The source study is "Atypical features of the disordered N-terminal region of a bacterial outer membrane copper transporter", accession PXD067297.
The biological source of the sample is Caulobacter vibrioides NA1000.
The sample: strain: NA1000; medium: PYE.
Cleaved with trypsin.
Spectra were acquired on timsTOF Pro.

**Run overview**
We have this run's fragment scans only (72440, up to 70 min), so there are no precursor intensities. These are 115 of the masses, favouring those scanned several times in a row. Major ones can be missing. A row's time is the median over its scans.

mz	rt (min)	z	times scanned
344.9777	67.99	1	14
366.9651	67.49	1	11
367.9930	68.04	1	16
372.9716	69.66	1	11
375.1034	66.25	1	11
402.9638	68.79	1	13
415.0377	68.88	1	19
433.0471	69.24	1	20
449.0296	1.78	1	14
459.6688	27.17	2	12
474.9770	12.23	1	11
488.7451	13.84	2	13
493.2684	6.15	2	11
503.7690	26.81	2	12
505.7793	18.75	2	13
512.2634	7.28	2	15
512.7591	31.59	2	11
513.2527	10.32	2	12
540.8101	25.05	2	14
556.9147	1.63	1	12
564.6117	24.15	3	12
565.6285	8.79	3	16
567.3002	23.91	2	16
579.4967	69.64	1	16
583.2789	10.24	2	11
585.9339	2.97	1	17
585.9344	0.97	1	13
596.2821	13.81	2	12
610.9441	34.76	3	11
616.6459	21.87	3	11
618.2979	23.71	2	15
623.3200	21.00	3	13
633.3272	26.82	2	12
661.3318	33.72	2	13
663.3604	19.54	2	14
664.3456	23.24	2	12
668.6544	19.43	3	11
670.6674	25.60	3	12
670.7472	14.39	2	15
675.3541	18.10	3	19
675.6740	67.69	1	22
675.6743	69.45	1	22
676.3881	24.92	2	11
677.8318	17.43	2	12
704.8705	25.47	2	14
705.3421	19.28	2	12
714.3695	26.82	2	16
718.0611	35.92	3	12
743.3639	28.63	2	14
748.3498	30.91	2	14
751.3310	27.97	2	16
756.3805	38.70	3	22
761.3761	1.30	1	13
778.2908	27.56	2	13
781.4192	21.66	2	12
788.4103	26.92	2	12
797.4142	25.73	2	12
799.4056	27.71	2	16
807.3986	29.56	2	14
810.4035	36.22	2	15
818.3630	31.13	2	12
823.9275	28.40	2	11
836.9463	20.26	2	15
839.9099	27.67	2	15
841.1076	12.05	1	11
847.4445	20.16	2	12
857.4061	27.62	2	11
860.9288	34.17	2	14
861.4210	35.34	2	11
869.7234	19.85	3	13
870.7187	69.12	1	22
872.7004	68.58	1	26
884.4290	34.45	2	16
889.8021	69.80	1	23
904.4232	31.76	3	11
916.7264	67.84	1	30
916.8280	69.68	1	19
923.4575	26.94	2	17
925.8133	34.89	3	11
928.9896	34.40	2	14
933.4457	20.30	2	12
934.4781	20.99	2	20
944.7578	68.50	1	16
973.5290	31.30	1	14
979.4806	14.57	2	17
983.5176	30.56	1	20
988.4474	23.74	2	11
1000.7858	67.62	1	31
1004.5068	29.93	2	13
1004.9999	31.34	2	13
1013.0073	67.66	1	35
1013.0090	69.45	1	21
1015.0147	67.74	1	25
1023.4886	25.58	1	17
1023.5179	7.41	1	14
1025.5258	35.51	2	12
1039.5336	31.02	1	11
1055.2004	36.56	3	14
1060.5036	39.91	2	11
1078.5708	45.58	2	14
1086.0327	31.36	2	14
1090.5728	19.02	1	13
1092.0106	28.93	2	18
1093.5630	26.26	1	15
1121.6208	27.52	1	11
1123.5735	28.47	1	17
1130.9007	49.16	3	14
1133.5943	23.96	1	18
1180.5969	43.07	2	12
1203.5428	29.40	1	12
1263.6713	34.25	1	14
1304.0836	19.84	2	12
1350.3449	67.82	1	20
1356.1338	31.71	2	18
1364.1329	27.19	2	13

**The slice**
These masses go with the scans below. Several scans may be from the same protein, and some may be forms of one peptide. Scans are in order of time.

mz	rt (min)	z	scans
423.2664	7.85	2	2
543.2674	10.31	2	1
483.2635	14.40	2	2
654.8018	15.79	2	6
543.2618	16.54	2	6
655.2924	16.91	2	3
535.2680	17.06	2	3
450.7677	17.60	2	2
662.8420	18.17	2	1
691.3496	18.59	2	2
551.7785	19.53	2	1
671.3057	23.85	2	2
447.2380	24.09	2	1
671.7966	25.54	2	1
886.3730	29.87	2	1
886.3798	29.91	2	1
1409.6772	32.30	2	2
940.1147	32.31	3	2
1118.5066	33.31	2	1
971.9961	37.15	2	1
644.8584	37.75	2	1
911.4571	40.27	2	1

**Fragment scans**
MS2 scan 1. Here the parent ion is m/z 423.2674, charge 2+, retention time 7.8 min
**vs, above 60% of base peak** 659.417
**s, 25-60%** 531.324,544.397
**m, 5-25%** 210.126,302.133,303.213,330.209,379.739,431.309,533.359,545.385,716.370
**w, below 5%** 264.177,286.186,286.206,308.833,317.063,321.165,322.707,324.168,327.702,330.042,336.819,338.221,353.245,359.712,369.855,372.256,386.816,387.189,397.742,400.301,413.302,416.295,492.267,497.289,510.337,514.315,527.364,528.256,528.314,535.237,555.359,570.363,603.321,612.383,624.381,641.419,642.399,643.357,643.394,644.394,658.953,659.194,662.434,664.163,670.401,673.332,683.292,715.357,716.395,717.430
Suggested sequence: SVDLKRK 85%
Fragment ions:
y2 303.213
y3 431.309
y4 544.397
y5 659.417
y5++ 330.209
b3 302.133
y2-NH3 286.186
y4-NH3 527.364
y5-H2O 641.419
y5-NH3 642.399

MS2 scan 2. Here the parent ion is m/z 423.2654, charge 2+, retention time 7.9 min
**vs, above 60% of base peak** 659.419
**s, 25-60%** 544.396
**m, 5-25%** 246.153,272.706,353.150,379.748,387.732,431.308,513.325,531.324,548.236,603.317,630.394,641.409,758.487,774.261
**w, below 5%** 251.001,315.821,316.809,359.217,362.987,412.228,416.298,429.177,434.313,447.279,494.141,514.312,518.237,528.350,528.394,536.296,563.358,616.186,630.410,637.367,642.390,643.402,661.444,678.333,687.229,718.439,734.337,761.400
The same precursor as scan 1 and at about the same time. The peaks in common include scan 1's y3, y4 and y5.
Suggested sequence: SVDLKRK 98%
Fragment ions:
y3 431.308
y4 544.396
y5 659.419
y6 758.487
y6++ 379.748
y5-H2O 641.409
y5-NH3 642.390

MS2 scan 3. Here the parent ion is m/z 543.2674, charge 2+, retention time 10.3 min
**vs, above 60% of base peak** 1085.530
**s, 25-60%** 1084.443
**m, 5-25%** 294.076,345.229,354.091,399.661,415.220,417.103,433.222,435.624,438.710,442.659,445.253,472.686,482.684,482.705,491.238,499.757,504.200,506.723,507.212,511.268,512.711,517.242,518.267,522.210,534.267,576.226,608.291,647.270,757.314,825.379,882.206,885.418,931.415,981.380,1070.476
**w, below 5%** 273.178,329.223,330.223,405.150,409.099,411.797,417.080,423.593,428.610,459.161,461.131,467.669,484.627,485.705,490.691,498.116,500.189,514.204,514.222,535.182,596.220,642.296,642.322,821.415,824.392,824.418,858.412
Suggested sequence: SLKDYM[Oxidation]ANK 90%
Fragment ions:
y5 642.296
y6 757.314
y7 885.418
y8++ 499.757
b3 329.223
b7 825.379
y7-CH4SO 821.415
y8-NH3++ 491.238
p-H2O++ 534.267
p 1085.530

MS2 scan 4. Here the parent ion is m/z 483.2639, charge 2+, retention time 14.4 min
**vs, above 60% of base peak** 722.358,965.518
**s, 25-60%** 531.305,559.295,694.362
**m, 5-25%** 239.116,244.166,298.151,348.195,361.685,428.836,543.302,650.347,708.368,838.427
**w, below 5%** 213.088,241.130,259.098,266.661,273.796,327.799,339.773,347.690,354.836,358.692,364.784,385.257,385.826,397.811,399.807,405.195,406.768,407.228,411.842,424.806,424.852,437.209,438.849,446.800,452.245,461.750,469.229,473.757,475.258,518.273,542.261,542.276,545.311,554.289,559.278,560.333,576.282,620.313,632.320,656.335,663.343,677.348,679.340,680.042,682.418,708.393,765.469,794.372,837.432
Suggested sequence: TRGPFYPK 95%
Fragment ions:
y2 244.166
y3 407.228
y4 554.289
y6 708.368
b5 559.295
b6 722.358
b6++ 361.685
b2-NH3 241.130
b3-NH3 298.151
b5-NH3 542.276
a5 531.305
a6 694.362
p 965.518

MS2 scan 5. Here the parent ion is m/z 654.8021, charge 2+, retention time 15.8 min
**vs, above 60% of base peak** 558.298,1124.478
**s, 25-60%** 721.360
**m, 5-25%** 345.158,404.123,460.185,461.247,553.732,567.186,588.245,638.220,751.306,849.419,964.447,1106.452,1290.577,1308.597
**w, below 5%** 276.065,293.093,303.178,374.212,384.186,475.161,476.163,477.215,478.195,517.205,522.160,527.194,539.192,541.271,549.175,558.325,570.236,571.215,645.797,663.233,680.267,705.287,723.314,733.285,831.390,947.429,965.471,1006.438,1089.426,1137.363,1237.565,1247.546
Suggested sequence: AIC[Carbamidomethyl]DQYPSAQR 99%
Fragment ions:
y2 303.178
y3 374.212
y4 461.247
y5 558.298
y6 721.360
y7 849.419
y8 964.447
y9 1124.478
y10 1237.565
b3 345.158
b4 460.185
b5 588.245
b6 751.306
b9 1006.438
y5-NH3 541.271
y8-NH3 947.429
y9-H2O++ 553.732
b5-H2O 570.236
b5-NH3 571.215
a6 723.314
p-H2O++ 645.797
p 1308.597
int(C[Carbamidomethyl]D) 276.065
int(PSAQ) 384.186
int(C[Carbamidomethyl]DQ) 404.123
int(IC[Carbamidomethyl]DQ) 517.205
int(C[Carbamidomethyl]DQY) 567.186

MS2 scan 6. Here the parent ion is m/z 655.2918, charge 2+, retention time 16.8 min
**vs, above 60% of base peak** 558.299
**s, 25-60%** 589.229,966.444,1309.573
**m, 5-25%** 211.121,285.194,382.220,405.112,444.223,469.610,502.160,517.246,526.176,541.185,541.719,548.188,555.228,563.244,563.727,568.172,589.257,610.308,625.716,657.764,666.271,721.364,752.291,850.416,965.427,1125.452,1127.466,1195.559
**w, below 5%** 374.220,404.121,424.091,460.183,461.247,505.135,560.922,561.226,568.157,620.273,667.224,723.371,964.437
Against scan 5, this peptide measures about 0.98 Da heavier. The peaks in common include scan 5's b4, y3, y4, y5 and y6. Shifted by that mass: that scan's b5 to 589.229, b6 to 752.291, y7 to 850.416, y8 to 965.427, y9 to 1125.452.
Suggested sequence: AIC[Carbamidomethyl]DQ[Deamidated]YPSAQR 99%
Fragment ions:
y3 374.220
y4 461.247
y5 558.299
y6 721.364
y7 850.416
y8 965.427
y9 1125.452
y9++ 563.244
b4 460.183
b5 589.229
b6 752.291
y4-NH3 444.223
int(C[Carbamidomethyl]DQ[Deamidated]Y) 568.172

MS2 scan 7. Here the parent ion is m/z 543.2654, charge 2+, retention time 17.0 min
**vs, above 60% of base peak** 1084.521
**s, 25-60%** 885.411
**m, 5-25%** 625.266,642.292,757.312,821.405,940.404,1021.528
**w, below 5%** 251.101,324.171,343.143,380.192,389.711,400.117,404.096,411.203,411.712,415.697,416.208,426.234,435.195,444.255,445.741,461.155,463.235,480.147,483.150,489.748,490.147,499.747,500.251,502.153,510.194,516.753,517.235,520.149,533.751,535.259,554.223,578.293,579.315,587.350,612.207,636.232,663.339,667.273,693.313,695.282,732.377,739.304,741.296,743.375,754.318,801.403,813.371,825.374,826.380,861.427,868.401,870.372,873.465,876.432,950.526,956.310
The same precursor as scan 3, but 7 min later. Shared peaks include scan 3's b7, y5, y6, y7 and y8++.
Suggested sequence: SLKDYM[Oxidation]ANK 99%
Fragment ions:
y5 642.292
y6 757.312
y7 885.411
y8++ 499.747
b7 825.374
y5-NH3 625.266
y6-CH4SO 693.313
y6-H2O 739.304
y7-CH4SO 821.405
b4-H2O 426.234
int(KDYM[Oxidation]) 554.223
y8++ iso1 500.251

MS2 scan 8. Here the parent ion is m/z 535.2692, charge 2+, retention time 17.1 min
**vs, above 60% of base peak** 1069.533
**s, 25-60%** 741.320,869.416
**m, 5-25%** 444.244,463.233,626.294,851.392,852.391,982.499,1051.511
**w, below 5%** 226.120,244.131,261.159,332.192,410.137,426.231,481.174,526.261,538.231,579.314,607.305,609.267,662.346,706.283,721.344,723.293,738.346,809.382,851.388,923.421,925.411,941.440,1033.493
Against scan 7, the neutral mass is about 15.99 Da lighter. Moved by the same mass: scan 7's b7 to 809.382, y5 to 626.294, y6 to 741.320, y7 to 869.416.
Suggested sequence: SLKDYMANK 99%
Fragment ions:
y3 332.192
y4 463.233
y5 626.294
y6 741.320
y7 869.416
y8 982.499
b4 444.244
b5 607.305
b6 738.346
b7 809.382
b8 923.421
y2-NH3 244.131
y5-NH3 609.267
y7-NH3 852.391
b4-H2O 426.231
a5 579.314
p-H2O++ 526.261
p 1069.533
int(DYM) 410.137
int(DYMA) 481.174
int(KDYM) 538.231

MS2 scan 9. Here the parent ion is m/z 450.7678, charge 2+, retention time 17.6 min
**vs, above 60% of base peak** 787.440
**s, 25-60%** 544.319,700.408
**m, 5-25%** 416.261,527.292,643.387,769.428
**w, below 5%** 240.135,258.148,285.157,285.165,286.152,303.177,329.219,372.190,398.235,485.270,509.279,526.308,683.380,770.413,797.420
Suggested sequence: ISGVQIQR 99%
Fragment ions:
y2 303.177
y3 416.261
y4 544.319
y5 643.387
y6 700.408
y7 787.440
b3 258.148
b5 485.270
y2-H2O 285.165
y2-NH3 286.152
y4-H2O 526.308
y4-NH3 527.292
y6-NH3 683.380
y7-H2O 769.428
y7-NH3 770.413
b3-H2O 240.135
int(GVQ) 285.157
int(SGVQ) 372.190

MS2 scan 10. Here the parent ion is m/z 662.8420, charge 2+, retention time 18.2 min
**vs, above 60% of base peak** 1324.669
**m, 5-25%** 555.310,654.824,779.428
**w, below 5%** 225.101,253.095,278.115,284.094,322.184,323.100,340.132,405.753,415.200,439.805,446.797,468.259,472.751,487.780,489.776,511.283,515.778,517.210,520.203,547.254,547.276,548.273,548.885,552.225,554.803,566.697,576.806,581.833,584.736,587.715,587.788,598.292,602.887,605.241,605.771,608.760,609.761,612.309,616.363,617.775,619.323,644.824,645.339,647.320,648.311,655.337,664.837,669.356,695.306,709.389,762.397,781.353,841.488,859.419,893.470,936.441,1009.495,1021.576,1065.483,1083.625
Suggested sequence: SESKNYNLELK 90%
Fragment ions:
y5 616.363
y6 779.428
y7 893.470
y8++ 511.283
y9++ 554.803
y10++ 619.323
b8 936.441
b9 1065.483
y6-NH3 762.397
p 1324.669

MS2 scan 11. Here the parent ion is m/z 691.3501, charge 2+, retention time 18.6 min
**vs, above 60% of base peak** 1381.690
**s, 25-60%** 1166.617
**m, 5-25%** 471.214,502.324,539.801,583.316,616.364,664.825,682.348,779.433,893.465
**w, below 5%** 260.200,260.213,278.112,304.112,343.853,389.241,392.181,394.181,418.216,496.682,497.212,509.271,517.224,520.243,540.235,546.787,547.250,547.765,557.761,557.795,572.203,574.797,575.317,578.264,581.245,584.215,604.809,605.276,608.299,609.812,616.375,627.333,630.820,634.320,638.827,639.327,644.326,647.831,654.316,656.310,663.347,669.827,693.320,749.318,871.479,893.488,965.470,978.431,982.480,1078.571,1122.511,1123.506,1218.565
Compared with scan 10, this peptide measures about 57.02 Da heavier. The peaks in common include scan 10's y5, y6 and y7. Shifted by that mass, divided by the ion's charge: scan 10's b9 to 1122.511, y8++ to 539.801, y9++ to 583.316, y10++ to 647.831.
Suggested sequence: SESK[Carbamidomethyl]NYNLELK 90%
Fragment ions:
y2 260.200
y3 389.241
y4 502.324
y5 616.364
y6 779.433
y7 893.465
y8 1078.571
y8++ 539.801
y9++ 583.316
y10++ 647.831
b3 304.112
b9 1122.511
y9-NH3++ 574.797
y10-H2O++ 638.827
y10-NH3++ 639.327
b4-H2O 471.214
b6-NH3 749.318
b10-NH3 1218.565
p-H2O++ 682.348
p 1381.690
int(YNLE) 520.243
b9 iso1 1123.506

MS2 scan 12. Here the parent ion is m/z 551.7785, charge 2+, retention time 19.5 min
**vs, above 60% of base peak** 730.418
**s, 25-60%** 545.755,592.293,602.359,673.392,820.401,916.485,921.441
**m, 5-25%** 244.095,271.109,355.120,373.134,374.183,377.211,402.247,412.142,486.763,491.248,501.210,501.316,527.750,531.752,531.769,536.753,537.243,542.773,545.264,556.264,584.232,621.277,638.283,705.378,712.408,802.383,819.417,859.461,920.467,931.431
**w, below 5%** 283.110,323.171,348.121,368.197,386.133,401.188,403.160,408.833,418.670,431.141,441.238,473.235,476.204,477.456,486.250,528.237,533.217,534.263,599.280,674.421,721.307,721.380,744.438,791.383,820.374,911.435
Suggested sequence: N[Deamidated]AGEGATVNIR 98%
Fragment ions:
y3 402.247
y4 501.316
y5 602.359
y6 673.392
y7 730.418
y8 859.461
y9 916.485
b3 244.095
b4 373.134
y7-H2O 712.408
b4-H2O 355.120
b5-H2O 412.142
b7-H2O 584.232
p-H2O++ 542.773

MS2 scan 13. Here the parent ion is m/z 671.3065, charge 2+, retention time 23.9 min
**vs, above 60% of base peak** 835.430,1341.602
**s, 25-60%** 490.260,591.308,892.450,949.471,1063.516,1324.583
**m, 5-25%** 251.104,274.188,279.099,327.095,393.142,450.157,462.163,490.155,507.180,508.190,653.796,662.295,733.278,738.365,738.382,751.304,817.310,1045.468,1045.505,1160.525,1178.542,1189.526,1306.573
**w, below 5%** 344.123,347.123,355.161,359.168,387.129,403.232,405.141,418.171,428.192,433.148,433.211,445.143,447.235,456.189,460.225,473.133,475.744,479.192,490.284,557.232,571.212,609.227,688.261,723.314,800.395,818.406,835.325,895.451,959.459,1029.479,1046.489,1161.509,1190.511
Suggested sequence: YDNGGPFTSEVR 99%
Fragment ions:
y2 274.188
y3 403.232
y4 490.260
y5 591.308
y6 738.382
y7 835.430
y8 892.450
y9 949.471
y10 1063.516
y11 1178.542
b2 279.099
b3 393.142
b4 450.157
b5 507.180
b7 751.304
y7-NH3 818.406
y10-H2O 1045.505
y10-NH3 1046.489
y11-H2O 1160.525
y11-NH3 1161.509
b5-NH3 490.155
b8-NH3 835.325
a2 251.104
a5 479.192
p-H2O++ 662.295
p 1341.602
int(DNGG) 344.123
int(GGPF) 359.168
int(PFTS) 433.211

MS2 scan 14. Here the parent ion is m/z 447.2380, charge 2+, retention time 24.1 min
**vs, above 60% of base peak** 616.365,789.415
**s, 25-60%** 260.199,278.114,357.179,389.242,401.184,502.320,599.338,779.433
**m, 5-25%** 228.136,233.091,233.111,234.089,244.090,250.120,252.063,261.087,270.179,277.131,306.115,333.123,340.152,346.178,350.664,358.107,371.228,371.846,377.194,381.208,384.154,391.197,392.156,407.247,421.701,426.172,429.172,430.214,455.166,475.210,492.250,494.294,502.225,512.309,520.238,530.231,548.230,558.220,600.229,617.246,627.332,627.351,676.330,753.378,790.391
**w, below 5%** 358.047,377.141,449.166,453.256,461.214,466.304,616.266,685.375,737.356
Relative to scan 11, this peptide measures about 488.22 Da lighter. The peaks in common include that scan's y2, y3, y4, y5 and y6.
Suggested sequence: NYNLELK 98%
Fragment ions:
y2 260.199
y3 389.242
y4 502.320
y5 616.365
y6 779.433
b2 278.114
b3 392.156
y3-H2O 371.228
y5-NH3 599.338
y6-H2O++ 381.208
b2-NH3 261.087
b5-H2O 616.266
b5-NH3 617.246
a2 250.120
int(NL) 228.136
int(NLE) 357.179
int(YNL) 391.197
int(YNLE) 520.238

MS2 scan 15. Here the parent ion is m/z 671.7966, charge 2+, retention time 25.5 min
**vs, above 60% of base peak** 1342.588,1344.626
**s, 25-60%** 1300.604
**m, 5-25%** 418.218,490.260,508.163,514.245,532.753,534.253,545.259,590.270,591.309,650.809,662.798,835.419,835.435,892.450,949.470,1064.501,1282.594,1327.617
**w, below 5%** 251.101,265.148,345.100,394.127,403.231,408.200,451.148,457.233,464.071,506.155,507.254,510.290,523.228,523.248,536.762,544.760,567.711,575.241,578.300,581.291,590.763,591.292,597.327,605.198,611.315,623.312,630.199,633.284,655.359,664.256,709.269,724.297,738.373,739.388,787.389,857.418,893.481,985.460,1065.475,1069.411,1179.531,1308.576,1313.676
Relative to scan 13, the neutral mass is about 0.98 Da heavier. The peaks in common include scan 13's y3, y4, y5, y6, y7, y8 and y9. Moved by the same mass: scan 13's b3 to 394.127, b4 to 451.148, b5 to 508.163, y10 to 1064.501, y11 to 1179.531.
Suggested sequence: YDN[Deamidated]GGPFTSEVR 99%
Fragment ions:
y3 403.231
y4 490.260
y5 591.309
y6 738.373
y7 835.435
y7++ 418.218
y8 892.450
y9 949.470
y10 1064.501
y10++ 532.753
y11 1179.531
y11++ 590.270
b3 394.127
b4 451.148
b5 508.163
b10 1069.411
a2 251.101
p-H2O++ 662.798
p 1342.588

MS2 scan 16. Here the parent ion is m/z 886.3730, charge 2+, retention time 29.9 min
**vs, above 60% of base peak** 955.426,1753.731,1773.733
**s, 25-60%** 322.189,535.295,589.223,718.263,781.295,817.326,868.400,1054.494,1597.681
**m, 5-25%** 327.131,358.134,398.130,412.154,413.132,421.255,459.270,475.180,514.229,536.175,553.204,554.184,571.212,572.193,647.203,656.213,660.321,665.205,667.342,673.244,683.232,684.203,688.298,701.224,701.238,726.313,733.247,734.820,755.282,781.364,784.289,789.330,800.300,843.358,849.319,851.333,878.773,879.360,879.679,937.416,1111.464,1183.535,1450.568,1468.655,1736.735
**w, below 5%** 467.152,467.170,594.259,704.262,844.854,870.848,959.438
Suggested sequence: SSEGNNEVSSDMNVFR 90%
Fragment ions:
y2 322.189
y3 421.255
y4 535.295
y6 781.364
y7 868.400
y8 955.426
y9 1054.494
y10 1183.535
y13 1468.655
y13++ 734.820
y14 1597.681
b5 475.180
b6 589.223
b7 718.263
b8 817.326
b14 1450.568
y8-H2O 937.416
y13-NH3++ 726.313
b6-H2O 571.212
b6-NH3 572.193
b7-NH3 701.238
b8-NH3 800.300
a8 789.330
int(NNE) 358.134

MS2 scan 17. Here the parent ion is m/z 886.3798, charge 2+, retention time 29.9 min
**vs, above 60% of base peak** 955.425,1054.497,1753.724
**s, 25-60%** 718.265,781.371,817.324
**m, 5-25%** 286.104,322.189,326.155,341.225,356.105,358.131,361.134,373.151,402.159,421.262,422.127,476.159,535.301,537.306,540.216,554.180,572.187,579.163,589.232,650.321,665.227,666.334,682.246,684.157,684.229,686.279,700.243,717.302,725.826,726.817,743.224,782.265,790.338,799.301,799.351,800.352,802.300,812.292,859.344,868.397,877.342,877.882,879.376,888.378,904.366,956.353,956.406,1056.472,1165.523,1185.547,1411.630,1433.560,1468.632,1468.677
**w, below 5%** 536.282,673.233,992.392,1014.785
The same precursor as scan 16 and at about the same time. The peaks in common include scan 16's y2, y3, y4, y6, y7, y8, y9 and y13.
Suggested sequence: SSEGNNEVSSDMNVFR 99%
Fragment ions:
y2 322.189
y3 421.262
y4 535.301
y5 666.334
y6 781.371
y7 868.397
y8 955.425
y9 1054.497
y12 1411.630
y13 1468.632
y14++ 799.351
b4 361.134
b6 589.232
b7 718.265
b8 817.324
b9 904.366
y10-H2O 1165.523
y13-H2O++ 725.826
y14-H2O++ 790.338
b3-H2O 286.104
b6-NH3 572.187
b7-H2O 700.243
b14-NH3 1433.560
p-NH3++ 877.882

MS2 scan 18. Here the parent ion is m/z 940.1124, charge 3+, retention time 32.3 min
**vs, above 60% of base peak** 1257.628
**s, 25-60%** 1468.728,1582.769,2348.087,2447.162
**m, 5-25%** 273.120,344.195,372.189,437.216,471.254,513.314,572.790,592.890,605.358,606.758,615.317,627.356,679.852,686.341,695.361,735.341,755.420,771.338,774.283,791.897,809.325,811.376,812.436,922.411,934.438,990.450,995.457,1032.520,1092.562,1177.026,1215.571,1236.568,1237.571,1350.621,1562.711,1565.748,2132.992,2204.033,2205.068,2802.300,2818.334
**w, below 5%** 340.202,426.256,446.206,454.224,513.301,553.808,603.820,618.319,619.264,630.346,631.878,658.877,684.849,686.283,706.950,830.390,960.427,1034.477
Suggested sequence: SNAVVGSAGGC[Carbamidomethyl]YLNPNPQGYGQNPQLR 99%
Fragment ions:
y4 513.314
y5 627.356
y6 755.420
y7 812.436
y9 1032.520
y11 1257.628
y13 1468.728
y14 1582.769
y14++ 791.897
y19 2132.992
y20 2204.033
y22 2348.087
y23 2447.162
b3 273.120
b4 372.189
b5 471.254
b7 615.317
b8 686.341
b11 960.427
b13 1236.568
b14 1350.621
y14-NH3 1565.748
y23-NH3++ 1215.571
b5-NH3 454.224
a4 344.195
p-NH3+++ 934.438
p 2818.334
int(PNPQ) 437.216
int(PQGY) 446.206
b13 iso1 1237.571

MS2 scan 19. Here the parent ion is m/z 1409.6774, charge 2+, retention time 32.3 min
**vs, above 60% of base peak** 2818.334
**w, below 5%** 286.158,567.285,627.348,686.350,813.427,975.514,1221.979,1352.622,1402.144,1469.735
Suggested sequence: SNAVVGSAGGC[Carbamidomethyl]YLNPNPQGYGQNPQLR 60%
Fragment ions:
y5 627.348
y8 975.514
b8 686.350
p 2818.334

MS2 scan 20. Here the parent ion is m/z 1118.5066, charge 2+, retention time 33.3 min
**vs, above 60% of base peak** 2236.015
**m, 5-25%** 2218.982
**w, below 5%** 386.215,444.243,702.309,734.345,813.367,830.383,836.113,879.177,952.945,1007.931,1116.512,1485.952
Suggested sequence: LSMNGQAQGDLSNWQYGPNR 60%
Fragment ions:
y3 386.215
y6 734.345
y17++ 952.945
b8 830.383
b8-NH3 813.367
p 2236.015

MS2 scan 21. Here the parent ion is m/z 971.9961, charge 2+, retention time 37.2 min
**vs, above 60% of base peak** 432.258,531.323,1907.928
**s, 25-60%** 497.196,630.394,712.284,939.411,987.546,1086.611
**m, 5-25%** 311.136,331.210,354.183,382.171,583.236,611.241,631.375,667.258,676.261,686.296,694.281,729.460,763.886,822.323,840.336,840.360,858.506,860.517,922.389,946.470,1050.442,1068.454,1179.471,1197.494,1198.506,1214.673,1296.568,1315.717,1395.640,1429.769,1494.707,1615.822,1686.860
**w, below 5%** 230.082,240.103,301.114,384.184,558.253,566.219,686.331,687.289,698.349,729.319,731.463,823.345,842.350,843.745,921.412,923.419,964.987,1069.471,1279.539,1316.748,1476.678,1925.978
Suggested sequence: QQAADNTQVEEVVVTGVR 99%
Fragment ions:
y3 331.210
y4 432.258
y5 531.323
y6 630.394
y7 729.460
y8 858.506
y9 987.546
y10 1086.611
y11 1214.673
y12 1315.717
y13 1429.769
y15 1615.822
y16 1686.860
b7 729.319
y14-H2O++ 763.886
b3-NH3 311.136
b4-NH3 382.171
b5-NH3 497.196
b6-NH3 611.241
b7-NH3 712.284
b8-NH3 840.360
b9-NH3 939.411
b10-NH3 1068.454
b11-NH3 1197.494
b12-NH3 1296.568
b13-NH3 1395.640
b14-NH3 1494.707
int(ADN) 301.114
b11-NH3 iso1 1198.506

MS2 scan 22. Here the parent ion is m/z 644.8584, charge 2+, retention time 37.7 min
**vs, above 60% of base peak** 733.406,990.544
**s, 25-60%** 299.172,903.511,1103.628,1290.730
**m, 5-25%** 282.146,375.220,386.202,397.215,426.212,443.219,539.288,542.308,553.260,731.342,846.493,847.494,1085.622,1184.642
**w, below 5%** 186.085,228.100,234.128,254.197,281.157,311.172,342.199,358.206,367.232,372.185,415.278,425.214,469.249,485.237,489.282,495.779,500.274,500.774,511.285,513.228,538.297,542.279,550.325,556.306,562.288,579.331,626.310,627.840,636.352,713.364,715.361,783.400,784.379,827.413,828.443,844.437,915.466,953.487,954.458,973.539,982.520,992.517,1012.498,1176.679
Suggested sequence: NALSGISGTLDLK 99%
Fragment ions:
y3 375.220
y7 733.406
y8 846.493
y9 903.511
y10 990.544
y10++ 495.779
y11 1103.628
b2 186.085
b3 299.172
b4 386.202
b5 443.219
b6 556.306
y7-H2O++ 358.206
y11-H2O 1085.622
y12-NH3++ 579.331
b3-H2O 281.157
b3-NH3 282.146
b5-H2O 425.214
b6-H2O 538.297
b6-NH3 539.288
b7-NH3 626.310
b9-H2O 783.400
b9-NH3 784.379
b11-NH3 1012.498
p-NH3++ 636.352
int(LDL) 342.199
y8 iso1 847.494

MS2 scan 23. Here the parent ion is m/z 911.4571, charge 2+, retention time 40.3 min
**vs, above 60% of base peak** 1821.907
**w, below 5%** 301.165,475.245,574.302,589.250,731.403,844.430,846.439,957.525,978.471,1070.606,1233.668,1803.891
Suggested sequence: TKEDDYLLNGVVNWR 90%
Fragment ions:
y3 475.245
y4 574.302
y7 844.430
y8 957.525
y9 1070.606
y10 1233.668
b5 589.250
b8 978.471
p 1821.907

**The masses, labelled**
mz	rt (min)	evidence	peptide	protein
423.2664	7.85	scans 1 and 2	SVDLKRK	TonB-dependent receptor (A0A0H3C6A4)
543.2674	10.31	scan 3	SLKDYM[Oxidation]ANK	TonB-dependent receptor (A0A0H3C6A4)
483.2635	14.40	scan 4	TRGPFYPK	TonB-dependent receptor (A0A0H3C6A4)
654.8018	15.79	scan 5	AIC[Carbamidomethyl]DQYPSAQR	TonB-dependent receptor (A0A0H3C6A4)
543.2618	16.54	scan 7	SLKDYM[Oxidation]ANK	TonB-dependent receptor (A0A0H3C6A4)
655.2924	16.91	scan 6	AIC[Carbamidomethyl]DQ[Deamidated]YPSAQR	TonB-dependent receptor (A0A0H3C6A4)
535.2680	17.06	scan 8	SLKDYMANK	TonB-dependent receptor (A0A0H3C6A4)
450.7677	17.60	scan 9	ISGVQIQR	TonB-dependent receptor (A0A0H3C6A4)
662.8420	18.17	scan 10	SESKNYNLELK	TonB-dependent receptor (A0A0H3C6A4)
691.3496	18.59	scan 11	SESK[Carbamidomethyl]NYNLELK	TonB-dependent receptor (A0A0H3C6A4)
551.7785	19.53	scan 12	N[Deamidated]AGEGATVNIR	TonB-dependent receptor (A0A0H3C6A4)
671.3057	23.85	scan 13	YDNGGPFTSEVR	TonB-dependent receptor (A0A0H3C6A4)
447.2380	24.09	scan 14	NYNLELK	TonB-dependent receptor (A0A0H3C6A4)
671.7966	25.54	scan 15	YDN[Deamidated]GGPFTSEVR	TonB-dependent receptor (A0A0H3C6A4)
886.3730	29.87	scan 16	SSEGNNEVSSDMNVFR	TonB-dependent receptor (A0A0H3C6A4)
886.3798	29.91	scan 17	SSEGNNEVSSDMNVFR	TonB-dependent receptor (A0A0H3C6A4)
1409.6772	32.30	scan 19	SNAVVGSAGGC[Carbamidomethyl]YLNPNPQGYGQNPQLR (uncertain)	TonB-dependent receptor (A0A0H3C6A4), if the peptide is right
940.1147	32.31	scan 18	SNAVVGSAGGC[Carbamidomethyl]YLNPNPQGYGQNPQLR	TonB-dependent receptor (A0A0H3C6A4)
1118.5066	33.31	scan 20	LSMNGQAQGDLSNWQYGPNR (uncertain)	TonB-dependent receptor (A0A0H3C6A4), if the peptide is right
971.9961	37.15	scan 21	QQAADNTQVEEVVVTGVR	TonB-dependent receptor (A0A0H3C6A4)
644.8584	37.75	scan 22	NALSGISGTLDLK	TonB-dependent receptor (A0A0H3C6A4)
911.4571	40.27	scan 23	TKEDDYLLNGVVNWR	TonB-dependent receptor (A0A0H3C6A4)

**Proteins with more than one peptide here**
- Scans 1, 2, 3, 4, 5, 6, 7, 8, 9, 10, 11, 12, 13, 14, 15, 16, 17, 18, 21, 22 and 23: 14 peptides of TonB-dependent receptor (CCNA_01021, A0A0H3C6A4). These scans cover residues 34-51, 57-63, 91-109, 157-169, 194-208, 359-381, 420-465, 491-499 and 508-523 of its 1037 residues. Scans 19 and 20 may belong here too.